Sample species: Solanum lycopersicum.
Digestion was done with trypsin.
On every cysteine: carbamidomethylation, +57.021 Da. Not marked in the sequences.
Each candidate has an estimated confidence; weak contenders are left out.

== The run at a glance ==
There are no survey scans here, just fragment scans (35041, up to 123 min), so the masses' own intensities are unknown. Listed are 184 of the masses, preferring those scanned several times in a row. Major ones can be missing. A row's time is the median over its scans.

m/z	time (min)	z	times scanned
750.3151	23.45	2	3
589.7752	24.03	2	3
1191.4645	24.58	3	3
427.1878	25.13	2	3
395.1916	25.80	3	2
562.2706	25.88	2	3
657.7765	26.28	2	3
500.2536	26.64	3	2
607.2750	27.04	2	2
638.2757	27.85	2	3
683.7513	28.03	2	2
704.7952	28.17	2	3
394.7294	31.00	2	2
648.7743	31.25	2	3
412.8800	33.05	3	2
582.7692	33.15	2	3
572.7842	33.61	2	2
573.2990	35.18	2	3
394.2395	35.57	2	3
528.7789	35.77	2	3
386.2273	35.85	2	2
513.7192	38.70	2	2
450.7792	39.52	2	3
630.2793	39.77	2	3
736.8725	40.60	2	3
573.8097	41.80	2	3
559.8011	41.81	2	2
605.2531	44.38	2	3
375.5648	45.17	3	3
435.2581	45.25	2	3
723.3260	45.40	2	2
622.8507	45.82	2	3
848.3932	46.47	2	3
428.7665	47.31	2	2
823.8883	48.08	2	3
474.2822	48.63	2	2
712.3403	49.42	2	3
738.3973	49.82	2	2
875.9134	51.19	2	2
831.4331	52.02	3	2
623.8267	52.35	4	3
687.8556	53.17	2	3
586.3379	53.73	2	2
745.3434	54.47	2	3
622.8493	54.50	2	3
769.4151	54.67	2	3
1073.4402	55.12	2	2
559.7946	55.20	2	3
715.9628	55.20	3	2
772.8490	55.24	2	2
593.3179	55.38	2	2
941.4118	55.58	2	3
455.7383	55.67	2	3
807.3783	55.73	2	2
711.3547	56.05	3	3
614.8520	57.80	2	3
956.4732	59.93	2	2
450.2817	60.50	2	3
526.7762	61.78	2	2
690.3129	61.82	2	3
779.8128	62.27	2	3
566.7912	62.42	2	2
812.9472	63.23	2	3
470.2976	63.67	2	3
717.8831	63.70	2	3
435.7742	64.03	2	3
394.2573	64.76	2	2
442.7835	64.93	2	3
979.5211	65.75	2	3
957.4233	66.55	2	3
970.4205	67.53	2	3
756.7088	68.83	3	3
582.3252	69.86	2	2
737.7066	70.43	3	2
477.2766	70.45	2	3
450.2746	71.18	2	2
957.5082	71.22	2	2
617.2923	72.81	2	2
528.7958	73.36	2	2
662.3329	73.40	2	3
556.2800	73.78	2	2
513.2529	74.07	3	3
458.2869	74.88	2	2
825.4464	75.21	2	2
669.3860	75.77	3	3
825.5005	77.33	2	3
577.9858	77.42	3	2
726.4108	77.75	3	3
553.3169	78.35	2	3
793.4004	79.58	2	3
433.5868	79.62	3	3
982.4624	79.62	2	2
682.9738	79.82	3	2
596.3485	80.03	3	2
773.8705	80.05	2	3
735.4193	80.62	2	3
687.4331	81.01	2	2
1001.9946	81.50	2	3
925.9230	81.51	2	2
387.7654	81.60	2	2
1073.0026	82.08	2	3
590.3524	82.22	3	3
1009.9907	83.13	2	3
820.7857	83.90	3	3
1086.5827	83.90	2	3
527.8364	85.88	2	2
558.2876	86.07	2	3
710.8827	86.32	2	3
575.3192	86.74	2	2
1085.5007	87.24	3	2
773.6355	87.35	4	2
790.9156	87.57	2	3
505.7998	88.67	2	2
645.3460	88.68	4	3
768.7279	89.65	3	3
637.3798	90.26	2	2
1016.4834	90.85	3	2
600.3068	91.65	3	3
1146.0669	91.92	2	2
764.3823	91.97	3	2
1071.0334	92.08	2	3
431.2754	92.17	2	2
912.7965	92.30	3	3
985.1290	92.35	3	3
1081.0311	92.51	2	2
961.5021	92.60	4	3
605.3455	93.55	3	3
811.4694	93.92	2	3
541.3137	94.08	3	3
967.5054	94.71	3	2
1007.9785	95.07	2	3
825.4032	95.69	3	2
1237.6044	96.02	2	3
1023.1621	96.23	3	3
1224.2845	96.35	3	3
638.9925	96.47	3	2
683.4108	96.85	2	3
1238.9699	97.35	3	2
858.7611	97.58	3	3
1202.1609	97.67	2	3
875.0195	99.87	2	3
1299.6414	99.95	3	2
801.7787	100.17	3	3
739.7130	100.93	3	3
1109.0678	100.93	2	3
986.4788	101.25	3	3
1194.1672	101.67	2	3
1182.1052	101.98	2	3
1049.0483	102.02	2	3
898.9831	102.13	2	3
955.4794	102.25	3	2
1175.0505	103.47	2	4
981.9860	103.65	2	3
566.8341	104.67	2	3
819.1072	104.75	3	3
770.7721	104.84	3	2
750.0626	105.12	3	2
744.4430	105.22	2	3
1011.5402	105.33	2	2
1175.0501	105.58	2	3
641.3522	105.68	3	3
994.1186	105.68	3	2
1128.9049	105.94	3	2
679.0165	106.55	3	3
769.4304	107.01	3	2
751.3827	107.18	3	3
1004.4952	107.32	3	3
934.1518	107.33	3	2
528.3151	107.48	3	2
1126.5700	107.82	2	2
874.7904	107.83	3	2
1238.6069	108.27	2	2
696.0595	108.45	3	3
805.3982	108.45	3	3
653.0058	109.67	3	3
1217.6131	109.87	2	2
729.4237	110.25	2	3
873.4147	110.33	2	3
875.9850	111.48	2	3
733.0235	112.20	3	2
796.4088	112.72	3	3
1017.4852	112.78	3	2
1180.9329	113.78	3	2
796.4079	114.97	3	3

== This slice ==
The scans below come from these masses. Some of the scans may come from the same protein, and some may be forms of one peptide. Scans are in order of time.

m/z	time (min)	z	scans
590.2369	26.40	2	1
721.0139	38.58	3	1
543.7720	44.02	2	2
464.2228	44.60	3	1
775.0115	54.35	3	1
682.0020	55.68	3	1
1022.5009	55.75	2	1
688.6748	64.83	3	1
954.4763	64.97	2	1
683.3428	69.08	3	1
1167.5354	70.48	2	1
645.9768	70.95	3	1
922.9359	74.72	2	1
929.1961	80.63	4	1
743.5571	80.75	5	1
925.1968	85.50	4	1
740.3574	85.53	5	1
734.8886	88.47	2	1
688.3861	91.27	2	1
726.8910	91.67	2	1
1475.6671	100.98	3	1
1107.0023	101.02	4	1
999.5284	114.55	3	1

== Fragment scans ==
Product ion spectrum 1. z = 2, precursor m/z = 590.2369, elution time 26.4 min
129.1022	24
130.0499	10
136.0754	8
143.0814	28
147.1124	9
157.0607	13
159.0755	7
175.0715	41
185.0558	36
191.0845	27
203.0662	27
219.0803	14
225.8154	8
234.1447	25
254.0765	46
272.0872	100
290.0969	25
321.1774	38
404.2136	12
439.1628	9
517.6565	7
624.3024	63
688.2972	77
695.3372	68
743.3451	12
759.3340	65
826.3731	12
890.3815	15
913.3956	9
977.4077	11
Hits:
1. DSSMAGYM[Oxidation]SSK: 99%
Source protein: Heat shock cognate protein 80 (HSC80, P36181)
Matched peaks:
147.11	y1
234.14	y2
321.18	y3
688.30	y6
759.33	y7
890.38	y8
977.41	y9
203.07	b2
290.10	b3
129.10	y1-H2O
404.21	y4-CH4SO
624.30	y6-CH4SO
695.34	y7-CH4SO
826.37	y8-CH4SO
185.06	b2-H2O
272.09	b3-H2O
175.07	a2
191.08	int. SM-CO
219.08	int. SM
439.16	int. AGYM[Oxidation]
136.08	immonium Y

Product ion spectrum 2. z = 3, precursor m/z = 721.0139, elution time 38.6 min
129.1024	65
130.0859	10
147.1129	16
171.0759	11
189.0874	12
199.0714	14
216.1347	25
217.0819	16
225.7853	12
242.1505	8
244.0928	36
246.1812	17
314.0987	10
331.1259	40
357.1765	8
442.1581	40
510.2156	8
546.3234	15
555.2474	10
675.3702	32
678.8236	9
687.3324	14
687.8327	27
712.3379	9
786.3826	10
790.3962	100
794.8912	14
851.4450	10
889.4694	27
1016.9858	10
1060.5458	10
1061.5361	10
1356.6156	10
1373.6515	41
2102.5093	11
Hits:
1. ESDQISKPSEGNVDESNVVK: 99%
Source protein: RanBD1 domain-containing protein (LOC101248860, A0A3Q7FTH5)
Matched peaks:
147.11	y1
246.18	y2
546.32	y5
675.37	y6
790.40	y7
889.47	y8
1060.55	y10
1373.65	y13
687.33	y13(2+)
794.89	y15(2+)
851.45	y16(2+)
217.08	b2
129.10	y1-H2O
130.09	y1-NH3
1356.62	y13-NH3
678.82	y13-NH3(2+)
786.38	y15-NH3(2+)
199.07	b2-H2O
314.10	b3-H2O
442.16	b4-H2O
555.25	b5-H2O
189.09	a2
216.13	int. SK
242.15	int. QI
244.09	int. DQ
331.13	int. SDQ
357.18	int. DQI

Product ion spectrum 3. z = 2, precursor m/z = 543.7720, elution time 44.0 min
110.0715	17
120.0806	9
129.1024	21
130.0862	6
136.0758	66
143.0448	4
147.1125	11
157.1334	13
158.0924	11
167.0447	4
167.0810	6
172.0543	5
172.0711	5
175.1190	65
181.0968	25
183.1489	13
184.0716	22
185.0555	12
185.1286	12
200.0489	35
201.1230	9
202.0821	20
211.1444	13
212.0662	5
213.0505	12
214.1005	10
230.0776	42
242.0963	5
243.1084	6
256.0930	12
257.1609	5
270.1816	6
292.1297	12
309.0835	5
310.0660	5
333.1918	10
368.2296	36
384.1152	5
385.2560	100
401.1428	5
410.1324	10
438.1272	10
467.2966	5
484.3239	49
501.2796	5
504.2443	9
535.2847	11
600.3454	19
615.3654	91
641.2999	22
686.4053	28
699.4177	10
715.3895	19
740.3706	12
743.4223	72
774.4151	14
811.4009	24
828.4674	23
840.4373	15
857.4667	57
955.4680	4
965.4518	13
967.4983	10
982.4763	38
Hits:
1. NDNGAMVPIR: 50%
2. NDNGAMVPLR: 50%
Source protein: S-adenosylmethionine synthase 2 (SAM2, P43281) (or a close relative)
Matched peaks under the best match:
175.12	y1
385.26	y3
484.32	y4
615.37	y5
686.41	y6
743.42	y7
857.47	y8
230.08	b2
401.14	b4
158.09	y1-NH3
368.23	y3-NH3
467.30	y4-NH3
840.44	y8-NH3
955.47	y9-NH3
212.07	b2-H2O
213.05	b2-NH3
384.12	b4-NH3
202.08	a2
172.07	int. NG
183.15	int. PI-CO
211.14	int. PI
243.11	int. NGA

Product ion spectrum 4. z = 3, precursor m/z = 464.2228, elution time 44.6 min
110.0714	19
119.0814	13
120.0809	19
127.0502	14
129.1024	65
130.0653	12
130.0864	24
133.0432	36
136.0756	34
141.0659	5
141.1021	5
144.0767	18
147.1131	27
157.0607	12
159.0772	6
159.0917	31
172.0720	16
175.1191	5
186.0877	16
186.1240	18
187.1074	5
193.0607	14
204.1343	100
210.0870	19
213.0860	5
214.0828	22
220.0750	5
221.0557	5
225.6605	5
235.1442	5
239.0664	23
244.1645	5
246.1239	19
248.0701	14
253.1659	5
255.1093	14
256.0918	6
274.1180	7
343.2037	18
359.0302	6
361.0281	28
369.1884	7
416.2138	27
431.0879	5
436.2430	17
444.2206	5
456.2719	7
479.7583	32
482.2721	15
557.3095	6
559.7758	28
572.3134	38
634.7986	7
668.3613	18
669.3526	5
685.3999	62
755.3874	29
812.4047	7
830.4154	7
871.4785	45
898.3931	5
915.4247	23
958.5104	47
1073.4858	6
Hits:
1. NGTCSWLRPDGK: 99%
Source protein: S-adenosylmethionine synthase 2 (SAM2, P43281)
Matched peaks:
147.11	y1
204.13	y2
416.21	y4
572.31	y5
685.40	y6
343.20	y6(2+)
871.48	y7
436.24	y7(2+)
958.51	y8
479.76	y8(2+)
559.78	y9(2+)
172.07	b2
129.10	y1-H2O
130.09	y1-NH3
186.12	y2-H2O
187.11	y2-NH3
255.11	b3-H2O
256.09	b3-NH3
144.08	a2
141.07	int. GT-H2O
159.08	int. GT
213.09	int. PD
220.08	int. CS-CO
246.12	int. SW-CO
248.07	int. CS
274.12	int. SW
369.19	int. RPD
456.27	int. WLR
482.27	int. LRPD
133.04	immonium C(cam)
159.09	immonium W

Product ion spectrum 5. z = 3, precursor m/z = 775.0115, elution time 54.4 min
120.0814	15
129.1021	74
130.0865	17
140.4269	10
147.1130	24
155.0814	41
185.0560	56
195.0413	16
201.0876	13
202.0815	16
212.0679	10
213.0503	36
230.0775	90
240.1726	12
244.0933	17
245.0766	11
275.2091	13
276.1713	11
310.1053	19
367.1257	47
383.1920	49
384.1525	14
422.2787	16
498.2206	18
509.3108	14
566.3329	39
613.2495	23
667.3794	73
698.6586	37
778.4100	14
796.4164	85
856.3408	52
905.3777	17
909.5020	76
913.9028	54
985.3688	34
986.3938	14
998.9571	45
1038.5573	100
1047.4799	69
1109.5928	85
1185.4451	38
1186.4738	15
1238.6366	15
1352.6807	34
Hits:
1. DNPGLDDDENEAELETGSFKK: 99%
Source protein: RanBD1 domain-containing protein (LOC101248860, A0A3Q7FTH5)
Matched peaks:
147.11	y1
275.21	y2
422.28	y3
509.31	y4
566.33	y5
667.38	y6
796.42	y7
909.50	y8
1038.56	y9
1109.59	y10
1238.64	y11
1352.68	y12
913.90	y16(2+)
998.96	y18(2+)
1047.48	y19(2+)
698.66	y19(3+)
230.08	b2
384.15	b4
129.10	y1-H2O
130.09	y1-NH3
778.41	y7-H2O
905.38	y16-NH3(2+)
212.07	b2-H2O
213.05	b2-NH3
310.11	b3-NH3
367.13	b4-NH3
202.08	a2
155.08	int. PG
201.09	int. EA
244.09	int. EN
245.08	int. DE
276.17	int. FK
383.19	int. PGLD
498.22	int. PGLDD
613.25	int. PGLDDD
120.08	immonium F

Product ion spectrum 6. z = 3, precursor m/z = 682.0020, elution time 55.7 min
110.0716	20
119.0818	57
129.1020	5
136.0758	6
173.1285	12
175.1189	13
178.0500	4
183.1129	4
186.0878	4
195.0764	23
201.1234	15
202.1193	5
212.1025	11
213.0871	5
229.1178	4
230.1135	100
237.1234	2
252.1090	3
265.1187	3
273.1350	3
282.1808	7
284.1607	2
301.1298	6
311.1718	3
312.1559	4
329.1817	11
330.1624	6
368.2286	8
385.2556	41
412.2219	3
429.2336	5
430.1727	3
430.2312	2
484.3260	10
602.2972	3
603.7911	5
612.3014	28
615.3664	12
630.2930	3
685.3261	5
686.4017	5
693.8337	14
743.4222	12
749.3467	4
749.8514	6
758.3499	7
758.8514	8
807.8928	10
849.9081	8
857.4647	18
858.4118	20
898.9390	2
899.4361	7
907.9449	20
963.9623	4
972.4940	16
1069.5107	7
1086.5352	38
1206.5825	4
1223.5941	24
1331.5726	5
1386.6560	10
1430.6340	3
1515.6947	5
Hits:
1. TQVTVEYHNDNGAMVPLR: 99%
Source protein: S-adenosylmethionine synthase 2 (SAM2, P43281)
Matched peaks:
175.12	y1
385.26	y3
484.33	y4
615.37	y5
686.40	y6
743.42	y7
857.46	y8
429.23	y8(2+)
972.49	y9
1086.54	y10
1223.59	y11
612.30	y11(2+)
1386.66	y12
693.83	y12(2+)
1515.69	y13
758.35	y13(2+)
807.89	y14(2+)
858.41	y15(2+)
907.94	y16(2+)
230.11	b2
329.18	b3
430.23	b4
368.23	y3-NH3
1069.51	y10-NH3
603.79	y11-NH3(2+)
685.33	y12-NH3(2+)
749.35	y13-H2O(2+)
898.94	y16-H2O(2+)
899.44	y16-NH3(2+)
212.10	b2-H2O
213.09	b2-NH3
311.17	b3-H2O
312.16	b3-NH3
412.22	b4-H2O
202.12	a2
173.13	int. VT-CO
183.11	int. VT-H2O
201.12	int. VT
229.12	int. VE
252.11	int. HN
273.14	int. YH-CO
301.13	int. YH
430.17	int. EYH
110.07	immonium H
136.08	immonium Y
749.85	y13-H2O(2+) iso1
758.85	y13(2+) iso1

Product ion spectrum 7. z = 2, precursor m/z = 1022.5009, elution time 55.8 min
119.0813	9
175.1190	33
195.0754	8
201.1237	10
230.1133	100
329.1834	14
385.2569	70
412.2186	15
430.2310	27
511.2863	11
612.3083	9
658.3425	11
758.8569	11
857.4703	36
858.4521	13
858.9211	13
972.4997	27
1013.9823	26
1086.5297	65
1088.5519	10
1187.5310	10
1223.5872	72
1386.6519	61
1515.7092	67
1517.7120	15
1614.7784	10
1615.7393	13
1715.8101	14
The same neutral mass as scan 6, at another charge and at about the same time. Recurring here: scan 6's y3, y8, y9, y10, y11, y11(2+), y12 and y13.
Hits:
1. TQVTVEYHNDNGAMVPLR: 99%
Source protein: S-adenosylmethionine synthase 2 (SAM2, P43281)
Matched peaks:
175.12	y1
385.26	y3
857.47	y8
972.50	y9
1086.53	y10
1223.59	y11
612.31	y11(2+)
1386.65	y12
1515.71	y13
1614.78	y14
1715.81	y15
230.11	b2
329.18	b3
430.23	b4
658.34	b6
1187.53	b10
412.22	b4-H2O
511.29	b5-H2O
1013.98	parent-NH3(2+)
201.12	int. VT

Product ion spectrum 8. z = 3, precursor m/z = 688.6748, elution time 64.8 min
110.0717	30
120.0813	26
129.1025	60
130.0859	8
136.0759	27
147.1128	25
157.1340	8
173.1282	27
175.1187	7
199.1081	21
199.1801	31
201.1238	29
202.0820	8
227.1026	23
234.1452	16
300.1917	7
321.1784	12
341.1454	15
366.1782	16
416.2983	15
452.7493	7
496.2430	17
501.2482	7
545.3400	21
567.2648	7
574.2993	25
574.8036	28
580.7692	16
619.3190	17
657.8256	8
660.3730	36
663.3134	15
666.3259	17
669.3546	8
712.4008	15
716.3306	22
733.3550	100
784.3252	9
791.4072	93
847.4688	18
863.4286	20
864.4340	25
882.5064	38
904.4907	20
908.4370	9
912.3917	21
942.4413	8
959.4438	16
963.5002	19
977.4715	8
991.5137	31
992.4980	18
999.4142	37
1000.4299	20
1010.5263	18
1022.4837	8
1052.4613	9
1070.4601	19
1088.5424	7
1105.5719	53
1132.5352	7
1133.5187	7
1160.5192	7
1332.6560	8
Hits:
1. KTM[Oxidation]EINPENSIMDELRK: 99%
Source protein: Heat shock cognate protein 80 (HSC80, P36181)
Matched peaks:
147.11	y1
416.30	y3
545.34	y4
660.37	y5
791.41	y6
904.49	y7
452.75	y7(2+)
991.51	y8
1105.57	y9
666.33	y11(2+)
619.32	b5
733.36	b6
959.44	b8
1160.52	b10
580.77	b10(2+)
129.10	y1-H2O
130.09	y1-NH3
1088.54	y9-NH3
657.83	y11-NH3(2+)
669.35	b6-CH4SO
716.33	b6-NH3
942.44	b8-NH3
1132.54	a10
341.15	int. NPE

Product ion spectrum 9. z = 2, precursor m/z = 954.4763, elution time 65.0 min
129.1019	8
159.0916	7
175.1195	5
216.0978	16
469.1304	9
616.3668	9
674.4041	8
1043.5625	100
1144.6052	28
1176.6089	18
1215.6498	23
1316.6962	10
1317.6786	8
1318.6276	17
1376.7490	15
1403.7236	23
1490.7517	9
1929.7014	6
Hits:
1. SQTTSSTATPSANPFAAIR: 99%
Source protein: RanBD1 domain-containing protein (LOC101248860, A0A3Q7FTH5)
Matched peaks:
175.12	y1
674.40	y6
1043.56	y10
1144.61	y11
1215.65	y12
1316.70	y13
1403.72	y14
1490.75	y15
216.10	b2

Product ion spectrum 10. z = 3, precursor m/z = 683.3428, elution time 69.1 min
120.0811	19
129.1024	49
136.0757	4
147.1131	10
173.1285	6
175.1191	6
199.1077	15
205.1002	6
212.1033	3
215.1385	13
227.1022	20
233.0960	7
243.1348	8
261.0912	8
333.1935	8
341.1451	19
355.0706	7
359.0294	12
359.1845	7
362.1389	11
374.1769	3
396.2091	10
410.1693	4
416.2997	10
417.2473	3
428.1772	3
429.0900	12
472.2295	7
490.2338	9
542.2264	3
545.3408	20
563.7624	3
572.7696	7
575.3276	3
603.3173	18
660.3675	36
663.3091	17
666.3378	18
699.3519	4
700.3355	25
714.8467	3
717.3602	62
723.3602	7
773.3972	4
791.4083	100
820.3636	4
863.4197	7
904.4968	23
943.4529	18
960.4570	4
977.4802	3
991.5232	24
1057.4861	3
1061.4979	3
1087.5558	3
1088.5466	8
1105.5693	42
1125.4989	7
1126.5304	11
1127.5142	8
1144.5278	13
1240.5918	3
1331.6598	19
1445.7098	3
Relative to scan 8, the neutral mass is about 16.00 Da lighter. The peaks in common include scan 8's y3, y4, y5, y6, y7, y8, y9 and y11(2+). Shifted by that mass, divided by the ion's charge: scan 8's b5 to 603.32, b6 to 717.36, b8 to 943.45, b10 to 1144.53, b10(2+) to 572.77.
Hits:
1. KTMEINPENSIMDELRK: 99%
Source protein: Heat shock cognate protein 80 (HSC80, P36181)
Matched peaks:
147.11	y1
416.30	y3
545.34	y4
660.37	y5
791.41	y6
396.21	y6(2+)
904.50	y7
991.52	y8
1105.57	y9
1331.66	y11
666.34	y11(2+)
1445.71	y12
723.36	y12(2+)
960.46	y16(2+)
490.23	b4
603.32	b5
717.36	b6
359.18	b6(2+)
943.45	b8
472.23	b8(2+)
1057.49	b9
1144.53	b10
572.77	b10(2+)
129.10	y1-H2O
773.40	y6-H2O
1087.56	y9-H2O
1088.55	y9-NH3
714.85	y12-NH3(2+)
699.35	b6-H2O
700.34	b6-NH3
1126.53	b10-H2O
1127.51	b10-NH3
563.76	b10-H2O(2+)
1240.59	b11-NH3
333.19	a3
199.11	int. PE-CO
205.10	int. TM-CO
212.10	int. NP
215.14	int. EI-CO
227.10	int. PE
233.10	int. TM
243.13	int. EI
261.09	int. ME
341.15	int. NPE
362.14	int. TME
374.18	int. MEI
428.18	int. PENS

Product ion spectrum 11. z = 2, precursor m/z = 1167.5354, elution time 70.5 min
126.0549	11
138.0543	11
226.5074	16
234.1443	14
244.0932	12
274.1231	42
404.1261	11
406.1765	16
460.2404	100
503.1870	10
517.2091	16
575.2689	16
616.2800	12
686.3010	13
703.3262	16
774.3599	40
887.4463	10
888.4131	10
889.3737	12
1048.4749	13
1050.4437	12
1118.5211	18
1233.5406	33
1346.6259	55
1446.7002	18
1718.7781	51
Hits:
1. LCDQVSDAVLDACLAQDPESK: 99%
Source protein: S-adenosylmethionine synthase 2 (SAM2, P43281)
Matched peaks:
234.14	y2
460.24	y4
575.27	y5
703.33	y6
774.36	y7
887.45	y8
1118.52	y10
1233.54	y11
1346.63	y12
1718.78	y16
274.12	b2
517.21	b4
616.28	b5
889.37	b8
686.30	y6-NH3
244.09	int. DQ
404.13	int. CDQ

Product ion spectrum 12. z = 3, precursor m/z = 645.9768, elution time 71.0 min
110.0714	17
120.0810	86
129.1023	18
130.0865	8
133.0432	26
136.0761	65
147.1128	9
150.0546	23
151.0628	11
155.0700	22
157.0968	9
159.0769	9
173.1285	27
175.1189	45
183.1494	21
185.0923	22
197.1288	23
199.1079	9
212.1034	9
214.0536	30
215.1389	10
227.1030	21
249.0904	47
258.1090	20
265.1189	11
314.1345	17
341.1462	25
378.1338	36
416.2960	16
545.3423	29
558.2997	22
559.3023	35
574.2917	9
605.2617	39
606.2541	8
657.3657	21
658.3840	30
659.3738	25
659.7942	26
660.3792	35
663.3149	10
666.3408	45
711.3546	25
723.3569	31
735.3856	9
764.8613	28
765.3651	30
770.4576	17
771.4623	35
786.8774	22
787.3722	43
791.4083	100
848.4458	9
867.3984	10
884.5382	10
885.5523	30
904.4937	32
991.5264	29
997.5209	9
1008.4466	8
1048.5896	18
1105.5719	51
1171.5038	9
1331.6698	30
Compared with scan 8, the neutral mass is about 128.09 Da lighter. Shared peaks include that scan's y1, y3, y4, y6, y7, y8, y9 and y11(2+). Moved by the same mass: that scan's b6 to 605.26 (b5 here).
Hits:
1. TM[Oxidation]EINPENSIMDELRK: 99%
Source protein: Heat shock cognate protein 80 (HSC80, P36181)
Matched peaks:
147.11	y1
416.30	y3
545.34	y4
791.41	y6
904.49	y7
991.53	y8
1105.57	y9
1331.67	y11
666.34	y11(2+)
723.36	y12(2+)
249.09	b2
378.13	b3
605.26	b5
129.10	y1-H2O
130.09	y1-NH3
185.09	b2-CH4SO
314.13	b3-CH4SO
341.15	int. NPE

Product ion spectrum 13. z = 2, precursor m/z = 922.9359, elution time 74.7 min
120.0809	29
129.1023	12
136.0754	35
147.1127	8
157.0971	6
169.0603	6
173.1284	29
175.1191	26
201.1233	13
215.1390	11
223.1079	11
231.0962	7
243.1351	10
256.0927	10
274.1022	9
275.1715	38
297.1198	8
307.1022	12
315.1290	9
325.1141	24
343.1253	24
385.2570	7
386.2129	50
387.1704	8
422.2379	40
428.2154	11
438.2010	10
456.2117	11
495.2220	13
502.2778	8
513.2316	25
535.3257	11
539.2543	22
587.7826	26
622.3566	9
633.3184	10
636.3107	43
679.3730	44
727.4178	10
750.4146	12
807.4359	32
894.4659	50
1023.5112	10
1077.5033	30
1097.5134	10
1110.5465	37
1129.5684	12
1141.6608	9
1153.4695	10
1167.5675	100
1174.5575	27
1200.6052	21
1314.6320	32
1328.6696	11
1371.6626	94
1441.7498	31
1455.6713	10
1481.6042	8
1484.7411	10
Hits:
1. EGSSLGFGSESGAGSLFGAK: 99%
Source protein: RanBD1 domain-containing protein (LOC101248860, A0A3Q7FTH5)
Matched peaks:
147.11	y1
275.17	y3
422.24	y4
535.33	y5
622.36	y6
679.37	y7
750.41	y8
807.44	y9
894.47	y10
1023.51	y11
1110.55	y12
1167.57	y13
1314.63	y14
1371.66	y15
1484.74	y16
274.10	b3
129.10	y1-H2O
201.12	y2-NH3
169.06	b2-H2O
256.09	b3-H2O
343.13	b4-H2O
456.21	b5-H2O
513.23	b6-H2O
120.08	immonium F

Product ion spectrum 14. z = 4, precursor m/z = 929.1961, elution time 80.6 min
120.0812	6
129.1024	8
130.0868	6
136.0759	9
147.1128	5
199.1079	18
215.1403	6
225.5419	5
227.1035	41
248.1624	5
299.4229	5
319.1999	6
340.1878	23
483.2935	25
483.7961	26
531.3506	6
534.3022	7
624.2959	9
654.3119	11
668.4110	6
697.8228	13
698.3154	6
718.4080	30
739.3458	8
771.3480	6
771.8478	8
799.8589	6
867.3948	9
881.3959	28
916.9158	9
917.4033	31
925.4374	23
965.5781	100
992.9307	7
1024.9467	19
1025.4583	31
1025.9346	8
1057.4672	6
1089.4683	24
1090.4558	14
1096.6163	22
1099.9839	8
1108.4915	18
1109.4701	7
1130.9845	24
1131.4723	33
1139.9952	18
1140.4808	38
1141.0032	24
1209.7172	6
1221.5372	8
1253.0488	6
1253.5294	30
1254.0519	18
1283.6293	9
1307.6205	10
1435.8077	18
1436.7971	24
Hits:
1. RPEEIGAGDQGHM[Oxidation]FGYATDETPELMPLSHVLATK: 99%
Source protein: S-adenosylmethionine synthase 2 (SAM2, P43281) (or a close relative)
Matched peaks:
147.11	y1
248.16	y2
319.20	y3
531.35	y5
668.41	y6
965.58	y9
483.29	y9(2+)
1096.62	y10
1209.72	y11
1435.81	y13
718.41	y13(2+)
925.44	b9
624.30	b12(2+)
697.82	b13(2+)
771.35	b14(2+)
799.86	b15(2+)
881.40	b16(2+)
916.92	b17(2+)
1024.95	b19(2+)
1089.47	b20(2+)
1140.00	b21(2+)
1253.05	b23(2+)
129.10	y1-H2O
130.09	y1-NH3
1130.98	b21-H2O(2+)
1131.47	b21-NH3(2+)
199.11	int. TP
227.10	int. PE
340.19	int. PEL
120.08	immonium F
136.08	immonium Y
483.80	y9(2+) iso1
771.85	b14(2+) iso1

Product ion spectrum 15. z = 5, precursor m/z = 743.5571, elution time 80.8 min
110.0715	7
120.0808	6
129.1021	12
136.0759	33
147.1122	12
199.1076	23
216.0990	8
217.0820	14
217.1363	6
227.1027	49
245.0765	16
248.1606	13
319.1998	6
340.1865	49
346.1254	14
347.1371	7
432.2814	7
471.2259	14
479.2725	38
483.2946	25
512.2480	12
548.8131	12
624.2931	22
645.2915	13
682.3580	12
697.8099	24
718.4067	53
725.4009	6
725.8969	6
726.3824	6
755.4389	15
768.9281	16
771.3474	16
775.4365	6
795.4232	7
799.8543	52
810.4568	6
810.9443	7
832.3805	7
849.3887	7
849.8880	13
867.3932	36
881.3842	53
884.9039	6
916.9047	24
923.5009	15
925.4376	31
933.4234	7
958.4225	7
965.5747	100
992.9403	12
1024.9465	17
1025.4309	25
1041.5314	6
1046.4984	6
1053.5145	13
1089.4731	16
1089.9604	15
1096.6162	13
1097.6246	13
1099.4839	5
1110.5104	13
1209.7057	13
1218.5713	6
The same neutral mass as scan 14, in a different charge state and at about the same time. Recurring here: that scan's y1, y2, y3, y9, y9(2+), y10, y11 and y13(2+).
Hits:
1. RPEEIGAGDQGHM[Oxidation]FGYATDETPELMPLSHVLATK: 99%
Source protein: S-adenosylmethionine synthase 2 (SAM2, P43281) (or a close relative)
Matched peaks:
147.11	y1
248.16	y2
319.20	y3
432.28	y4
755.44	y7
965.57	y9
483.29	y9(2+)
1096.62	y10
548.81	y10(2+)
1209.71	y11
718.41	y13(2+)
479.27	y13(3+)
768.93	y14(2+)
512.25	b4
682.36	b6
925.44	b9
1053.51	b10
1110.51	b11
624.29	b12(2+)
697.81	b13(2+)
771.35	b14(2+)
799.85	b15(2+)
881.38	b16(2+)
916.90	b17(2+)
645.29	b18(3+)
1024.95	b19(2+)
1089.47	b20(2+)
129.10	y1-H2O
958.42	b18-H2O(2+)
199.11	int. TP
217.08	int. TD
227.10	int. PE
245.08	int. DE
340.19	int. PEL
346.13	int. TDE
471.23	int. PELM
110.07	immonium H
120.08	immonium F
136.08	immonium Y
1097.62	y10 iso1

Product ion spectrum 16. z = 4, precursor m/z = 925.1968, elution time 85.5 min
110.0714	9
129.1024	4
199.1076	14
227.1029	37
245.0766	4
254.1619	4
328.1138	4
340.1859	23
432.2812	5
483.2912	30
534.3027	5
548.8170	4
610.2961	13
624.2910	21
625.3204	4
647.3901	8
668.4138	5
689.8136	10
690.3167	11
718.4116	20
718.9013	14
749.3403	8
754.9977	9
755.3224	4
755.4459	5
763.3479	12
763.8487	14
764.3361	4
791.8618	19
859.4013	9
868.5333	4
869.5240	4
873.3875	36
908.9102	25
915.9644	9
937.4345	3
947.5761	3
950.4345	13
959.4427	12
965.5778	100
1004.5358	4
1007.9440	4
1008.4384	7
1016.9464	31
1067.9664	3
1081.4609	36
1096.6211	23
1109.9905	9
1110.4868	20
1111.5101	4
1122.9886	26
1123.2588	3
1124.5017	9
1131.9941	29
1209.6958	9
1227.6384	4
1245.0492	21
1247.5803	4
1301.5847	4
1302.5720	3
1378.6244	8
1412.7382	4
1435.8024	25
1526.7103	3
Against scan 15, the neutral mass is about 15.99 Da lighter. The peaks in common include scan 15's y4, y7, y9, y9(2+), y10, y10(2+), y11 and y13(2+). Moved by the same mass, divided by the ion's charge: that scan's b13(2+) to 689.81, b14(2+) to 763.35, b15(2+) to 791.86, b16(2+) to 873.39, b17(2+) to 908.91.
Hits:
1. RPEEIGAGDQGHMFGYATDETPELMPLSHVLATK: 98%
Source protein: S-adenosylmethionine synthase 2 (SAM2, P43281) (or a close relative)
Matched peaks:
432.28	y4
668.41	y6
755.45	y7
868.53	y8
965.58	y9
483.29	y9(2+)
1096.62	y10
548.82	y10(2+)
1209.70	y11
1435.80	y13
718.41	y13(2+)
254.16	b2
625.32	b5
1247.58	b12
624.29	b12(2+)
1378.62	b13
689.81	b13(2+)
763.35	b14(2+)
791.86	b15(2+)
873.39	b16(2+)
908.91	b17(2+)
959.44	b18(2+)
1016.95	b19(2+)
1081.46	b20(2+)
1131.99	b21(2+)
755.00	b21(3+)
1245.05	b23(2+)
1301.58	b24(2+)
129.10	y1-H2O
947.58	y9-H2O
950.43	b18-H2O(2+)
1007.94	b19-H2O(2+)
1008.44	b19-NH3(2+)
1122.99	b21-H2O(2+)
199.11	int. TP
227.10	int. PE
245.08	int. DE
340.19	int. PEL
534.30	int. PLSHV
647.39	int. PLSHVL
110.07	immonium H
690.32	b13(2+) iso1
763.85	b14(2+) iso1

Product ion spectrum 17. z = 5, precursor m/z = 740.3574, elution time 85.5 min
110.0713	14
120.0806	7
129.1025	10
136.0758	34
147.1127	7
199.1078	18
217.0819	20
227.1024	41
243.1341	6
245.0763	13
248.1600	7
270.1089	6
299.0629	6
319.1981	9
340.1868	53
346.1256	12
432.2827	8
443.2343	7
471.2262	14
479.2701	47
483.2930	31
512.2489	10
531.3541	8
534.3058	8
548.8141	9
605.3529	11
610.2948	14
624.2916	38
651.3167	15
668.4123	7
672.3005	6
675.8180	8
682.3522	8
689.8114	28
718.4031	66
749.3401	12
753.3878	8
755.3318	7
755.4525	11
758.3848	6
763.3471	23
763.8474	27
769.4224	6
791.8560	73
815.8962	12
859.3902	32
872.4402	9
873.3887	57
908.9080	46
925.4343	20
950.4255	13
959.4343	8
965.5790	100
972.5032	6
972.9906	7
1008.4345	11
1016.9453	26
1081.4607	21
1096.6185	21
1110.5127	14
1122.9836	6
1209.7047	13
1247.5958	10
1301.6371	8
The same neutral mass as scan 16, at another charge and at about the same time. Recurring here: scan 16's y4, y6, y9, y9(2+), y10, y10(2+), y11 and y13(2+).
Hits:
1. RPEEIGAGDQGHMFGYATDETPELMPLSHVLATK: 99%
Source protein: S-adenosylmethionine synthase 2 (SAM2, P43281) (or a close relative)
Matched peaks:
147.11	y1
248.16	y2
319.20	y3
432.28	y4
531.35	y5
668.41	y6
965.58	y9
483.29	y9(2+)
1096.62	y10
548.81	y10(2+)
1209.70	y11
605.35	y11(2+)
718.40	y13(2+)
479.27	y13(3+)
512.25	b4
682.35	b6
753.39	b7
925.43	b9
1110.51	b11
624.29	b12(2+)
689.81	b13(2+)
763.35	b14(2+)
791.86	b15(2+)
873.39	b16(2+)
908.91	b17(2+)
959.43	b18(2+)
1016.95	b19(2+)
1081.46	b20(2+)
129.10	y1-H2O
950.43	b18-H2O(2+)
1008.43	b19-NH3(2+)
1122.98	b21-H2O(2+)
199.11	int. TP
217.08	int. TD
227.10	int. PE
243.13	int. EI
245.08	int. DE
340.19	int. PEL
346.13	int. TDE
471.23	int. PELM
534.31	int. PLSHV
110.07	immonium H
120.08	immonium F
136.08	immonium Y
763.85	b14(2+) iso1

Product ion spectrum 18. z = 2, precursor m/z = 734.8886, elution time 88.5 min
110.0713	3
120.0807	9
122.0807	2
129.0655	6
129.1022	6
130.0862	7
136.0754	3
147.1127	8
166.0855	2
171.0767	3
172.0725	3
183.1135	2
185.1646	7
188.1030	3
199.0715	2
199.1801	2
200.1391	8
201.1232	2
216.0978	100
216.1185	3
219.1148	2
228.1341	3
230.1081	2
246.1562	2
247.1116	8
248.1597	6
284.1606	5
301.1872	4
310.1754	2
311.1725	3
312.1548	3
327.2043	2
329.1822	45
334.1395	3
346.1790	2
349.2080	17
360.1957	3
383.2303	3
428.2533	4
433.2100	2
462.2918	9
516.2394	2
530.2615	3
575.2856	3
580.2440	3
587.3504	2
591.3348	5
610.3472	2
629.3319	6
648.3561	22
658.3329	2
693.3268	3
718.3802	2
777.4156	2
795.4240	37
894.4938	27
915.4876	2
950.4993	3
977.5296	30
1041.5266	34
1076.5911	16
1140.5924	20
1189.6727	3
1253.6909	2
Hits:
1. TNLVM[Oxidation]VFGEITTK: 99%
Source protein: S-adenosylmethionine synthase 2 (SAM2, P43281) (or a close relative)
Matched peaks:
147.11	y1
248.16	y2
349.21	y3
462.29	y4
591.33	y5
648.36	y6
795.42	y7
894.49	y8
1041.53	y9
1140.59	y10
1253.69	y11
216.10	b2
329.18	b3
428.25	b4
575.29	b5
129.10	y1-H2O
130.09	y1-NH3
777.42	y7-H2O
977.53	y9-CH4SO
1076.59	y10-CH4SO
199.07	b2-NH3
311.17	b3-H2O
312.15	b3-NH3
188.10	a2
301.19	a3
200.14	int. NL-CO
219.11	int. VM[Oxidation]-CO
228.13	int. NL
247.11	int. VM[Oxidation]
327.20	int. NLV
334.14	int. FGE
346.18	int. VM[Oxidation]V
360.20	int. LVM[Oxidation]
433.21	int. VFGE
120.08	immonium F

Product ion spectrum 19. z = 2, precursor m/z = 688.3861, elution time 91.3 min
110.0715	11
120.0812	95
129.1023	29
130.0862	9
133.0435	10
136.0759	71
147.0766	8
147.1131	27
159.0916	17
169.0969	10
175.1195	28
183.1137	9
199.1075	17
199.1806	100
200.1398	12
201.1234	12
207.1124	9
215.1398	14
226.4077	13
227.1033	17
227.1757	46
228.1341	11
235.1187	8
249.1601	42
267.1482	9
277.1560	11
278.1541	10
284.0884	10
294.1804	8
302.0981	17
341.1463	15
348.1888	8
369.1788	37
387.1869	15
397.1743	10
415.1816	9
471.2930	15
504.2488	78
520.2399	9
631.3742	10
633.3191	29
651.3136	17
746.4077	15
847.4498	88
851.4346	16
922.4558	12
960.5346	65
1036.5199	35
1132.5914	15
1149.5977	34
Hits:
1. LILNASLFPEMK: 99%
Source protein: RanBD1 domain-containing protein (LOC101248860, A0A3Q7FTH5)
Matched peaks:
147.11	y1
278.15	y2
504.25	y4
651.31	y5
851.43	y7
1036.52	y9
1149.60	y10
227.18	b2
129.10	y1-H2O
130.09	y1-NH3
199.18	a2
183.11	int. SL-H2O
199.11	int. PE-CO
200.14	int. LN-CO
201.12	int. SL
227.10	int. PE
228.13	int. LN
120.08	immonium F
Likely also present: EGDILTLLESER (2+, m/z 687.86): y1 175.12, b3 302.10, b4 415.18, y4 520.24, y5 633.32, y6 746.41, y7 847.45, y8 960.53

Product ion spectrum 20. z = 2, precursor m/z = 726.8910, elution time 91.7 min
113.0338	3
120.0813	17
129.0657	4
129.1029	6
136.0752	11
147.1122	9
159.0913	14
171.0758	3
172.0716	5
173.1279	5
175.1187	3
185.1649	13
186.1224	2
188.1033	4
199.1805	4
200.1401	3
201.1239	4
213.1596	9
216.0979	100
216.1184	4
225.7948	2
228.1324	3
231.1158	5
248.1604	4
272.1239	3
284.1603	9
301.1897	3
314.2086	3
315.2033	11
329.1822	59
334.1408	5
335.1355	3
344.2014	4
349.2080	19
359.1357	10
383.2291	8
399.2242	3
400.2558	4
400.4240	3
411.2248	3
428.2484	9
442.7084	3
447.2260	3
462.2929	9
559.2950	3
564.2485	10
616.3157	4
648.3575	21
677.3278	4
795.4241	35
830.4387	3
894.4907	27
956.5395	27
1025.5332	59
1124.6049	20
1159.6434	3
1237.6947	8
Relative to scan 18, the neutral mass is about 16.00 Da lighter. Recurring here: scan 18's b4, y1, y2, y3, y4, y6, y7 and y8. Shifted by that mass: that scan's b5 to 559.30, y9 to 1025.53, y10 to 1124.60, y11 to 1237.69.
Hits:
1. TNLVMVFGEITTK: 99%
Source protein: S-adenosylmethionine synthase 2 (SAM2, P43281) (or a close relative)
Matched peaks:
147.11	y1
248.16	y2
349.21	y3
462.29	y4
648.36	y6
795.42	y7
894.49	y8
1025.53	y9
1124.60	y10
1237.69	y11
216.10	b2
329.18	b3
428.25	b4
559.30	b5
129.10	y1-H2O
411.22	b4-NH3
188.10	a2
301.19	a3
400.26	a4
185.16	int. LV-CO
200.14	int. NL-CO
213.16	int. LV
228.13	int. NL
231.12	int. VM
334.14	int. FGE
344.20	int. LVM
447.23	int. FGEI
120.08	immonium F

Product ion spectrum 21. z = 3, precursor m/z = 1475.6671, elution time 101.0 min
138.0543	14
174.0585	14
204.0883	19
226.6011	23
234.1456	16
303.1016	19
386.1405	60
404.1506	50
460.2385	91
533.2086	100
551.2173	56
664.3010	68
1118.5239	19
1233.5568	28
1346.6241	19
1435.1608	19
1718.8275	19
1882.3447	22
Compared with scan 11, this peptide measures about 2090.92 Da heavier. Recurring here: scan 11's y2, y4, y10, y11 and y12.
Hits:
1. [Acetyl]-METFLFTSESVNEGHPDKLCDQVSDAVLDACLAQDPESK: 90%
Source protein: S-adenosylmethionine synthase 2 (SAM2, P43281)
Matched peaks:
234.15	y2
460.24	y4
1118.52	y10
1233.56	y11
1346.62	y12
174.06	b1
303.10	b2
404.15	b3
551.22	b4
664.30	b5
386.14	b3-H2O
533.21	b4-H2O

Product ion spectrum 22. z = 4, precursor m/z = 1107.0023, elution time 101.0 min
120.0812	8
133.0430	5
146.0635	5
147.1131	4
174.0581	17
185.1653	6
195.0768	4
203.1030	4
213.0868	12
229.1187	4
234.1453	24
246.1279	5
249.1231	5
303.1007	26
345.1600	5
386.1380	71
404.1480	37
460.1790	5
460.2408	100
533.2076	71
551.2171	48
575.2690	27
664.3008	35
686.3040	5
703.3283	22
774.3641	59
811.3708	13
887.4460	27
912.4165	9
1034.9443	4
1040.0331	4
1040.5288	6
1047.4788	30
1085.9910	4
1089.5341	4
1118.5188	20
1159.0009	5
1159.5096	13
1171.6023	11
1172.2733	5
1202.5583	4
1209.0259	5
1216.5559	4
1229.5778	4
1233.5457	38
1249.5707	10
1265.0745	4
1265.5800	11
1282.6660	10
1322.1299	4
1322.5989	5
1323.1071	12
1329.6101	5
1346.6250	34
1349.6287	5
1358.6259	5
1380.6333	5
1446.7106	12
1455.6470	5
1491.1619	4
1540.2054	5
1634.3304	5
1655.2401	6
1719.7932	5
Same neutral mass as scan 21, at another charge and at about the same time. Recurring here: that scan's b3, b4, b5, y2, y4, y10, y11 and y12.
Hits:
1. [Acetyl]-METFLFTSESVNEGHPDKLCDQVSDAVLDACLAQDPESK: 90%
Source protein: S-adenosylmethionine synthase 2 (SAM2, P43281)
Matched peaks:
147.11	y1
234.15	y2
460.24	y4
575.27	y5
703.33	y6
774.36	y7
887.45	y8
1047.48	y9
1118.52	y10
1233.55	y11
1346.63	y12
174.06	b1
303.10	b2
404.15	b3
551.22	b4
664.30	b5
811.37	b6
912.42	b7
1540.21	b27(2+)
1322.60	b35(3+)
686.30	y6-NH3
1329.61	y12-NH3
386.14	b3-H2O
533.21	b4-H2O
146.06	a1
213.09	int. PD
229.12	int. LD
249.12	int. TF
345.16	int. ACL
120.08	immonium F
133.04	immonium C(cam)

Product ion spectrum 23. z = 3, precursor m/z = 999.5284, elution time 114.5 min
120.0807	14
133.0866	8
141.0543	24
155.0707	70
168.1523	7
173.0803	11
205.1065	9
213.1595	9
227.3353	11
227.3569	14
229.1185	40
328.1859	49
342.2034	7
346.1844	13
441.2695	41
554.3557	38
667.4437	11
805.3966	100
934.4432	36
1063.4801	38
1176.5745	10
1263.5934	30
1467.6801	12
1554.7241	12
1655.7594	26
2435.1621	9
Hits:
1. DLVLLLFETALLTSGFSLEEPNTFGNR: 99%
Source protein: Heat shock cognate protein 80 (HSC80, P36181)
Matched peaks:
346.18	y3
805.40	y7
934.44	y8
1063.48	y9
1176.57	y10
1263.59	y11
1467.68	y13
1554.72	y14
1655.76	y15
229.12	b2
328.19	b3
441.27	b4
554.36	b5
667.44	b6
213.16	int. LV
120.08	immonium F

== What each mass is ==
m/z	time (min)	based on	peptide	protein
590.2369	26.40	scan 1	DSSMAGYM[Oxidation]SSK	HSC80
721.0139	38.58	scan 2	ESDQISKPSEGNVDESNVVK	RanBD1 domain-containing protein (A0A3Q7FTH5)
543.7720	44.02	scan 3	NDNGAMVPIR (I or L uncertain)	SAM2 (or a close relative)
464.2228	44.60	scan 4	NGTCSWLRPDGK	SAM2
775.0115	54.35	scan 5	DNPGLDDDENEAELETGSFKK	RanBD1 domain-containing protein (A0A3Q7FTH5)
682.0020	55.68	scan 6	TQVTVEYHNDNGAMVPLR	SAM2
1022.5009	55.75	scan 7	TQVTVEYHNDNGAMVPLR	SAM2
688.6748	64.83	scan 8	KTM[Oxidation]EINPENSIMDELRK	HSC80
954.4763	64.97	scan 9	SQTTSSTATPSANPFAAIR	RanBD1 domain-containing protein (A0A3Q7FTH5)
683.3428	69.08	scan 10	KTMEINPENSIMDELRK	HSC80
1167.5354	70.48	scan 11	LCDQVSDAVLDACLAQDPESK	SAM2
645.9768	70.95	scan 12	TM[Oxidation]EINPENSIMDELRK	HSC80
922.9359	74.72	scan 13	EGSSLGFGSESGAGSLFGAK	RanBD1 domain-containing protein (A0A3Q7FTH5)
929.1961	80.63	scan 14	RPEEIGAGDQGHM[Oxidation]FGYATDETPELMPLSHVLATK	SAM2 (or a close relative)
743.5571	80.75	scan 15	RPEEIGAGDQGHM[Oxidation]FGYATDETPELMPLSHVLATK	SAM2 (or a close relative)
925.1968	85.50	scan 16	RPEEIGAGDQGHMFGYATDETPELMPLSHVLATK	SAM2 (or a close relative)
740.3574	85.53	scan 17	RPEEIGAGDQGHMFGYATDETPELMPLSHVLATK	SAM2 (or a close relative)
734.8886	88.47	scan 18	TNLVM[Oxidation]VFGEITTK	SAM2 (or a close relative)
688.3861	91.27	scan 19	LILNASLFPEMK	RanBD1 domain-containing protein (A0A3Q7FTH5)
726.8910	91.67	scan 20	TNLVMVFGEITTK	SAM2 (or a close relative)
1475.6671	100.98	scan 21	[Acetyl]-METFLFTSESVNEGHPDKLCDQVSDAVLDACLAQDPESK	SAM2
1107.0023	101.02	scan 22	[Acetyl]-METFLFTSESVNEGHPDKLCDQVSDAVLDACLAQDPESK	SAM2
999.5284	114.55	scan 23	DLVLLLFETALLTSGFSLEEPNTFGNR	HSC80

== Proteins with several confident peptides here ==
- Scans 1, 8, 10, 12 and 23: 4 peptides of Heat shock cognate protein 80 (HSC80, P36181). These scans cover residues 592-619 and 632-658 of its 699 residues.
- Scans 2, 5, 9, 13 and 19: 5 peptides of RanBD1 domain-containing protein (LOC101248860, A0A3Q7FTH5). These scans cover residues 23-43, 60-78, 130-149, 256-275 and 375-386 of its 449 residues.
- Scans 3, 4, 6, 7, 11, 14, 15, 16, 17, 18, 20, 21 and 22: 7 peptides of S-adenosylmethionine synthase 2 (SAM2, P43281). These scans cover residues 1-39, 48-60, 114-147 and 158-187 of its 393 residues. 3 of the peptides could also come from a close relative.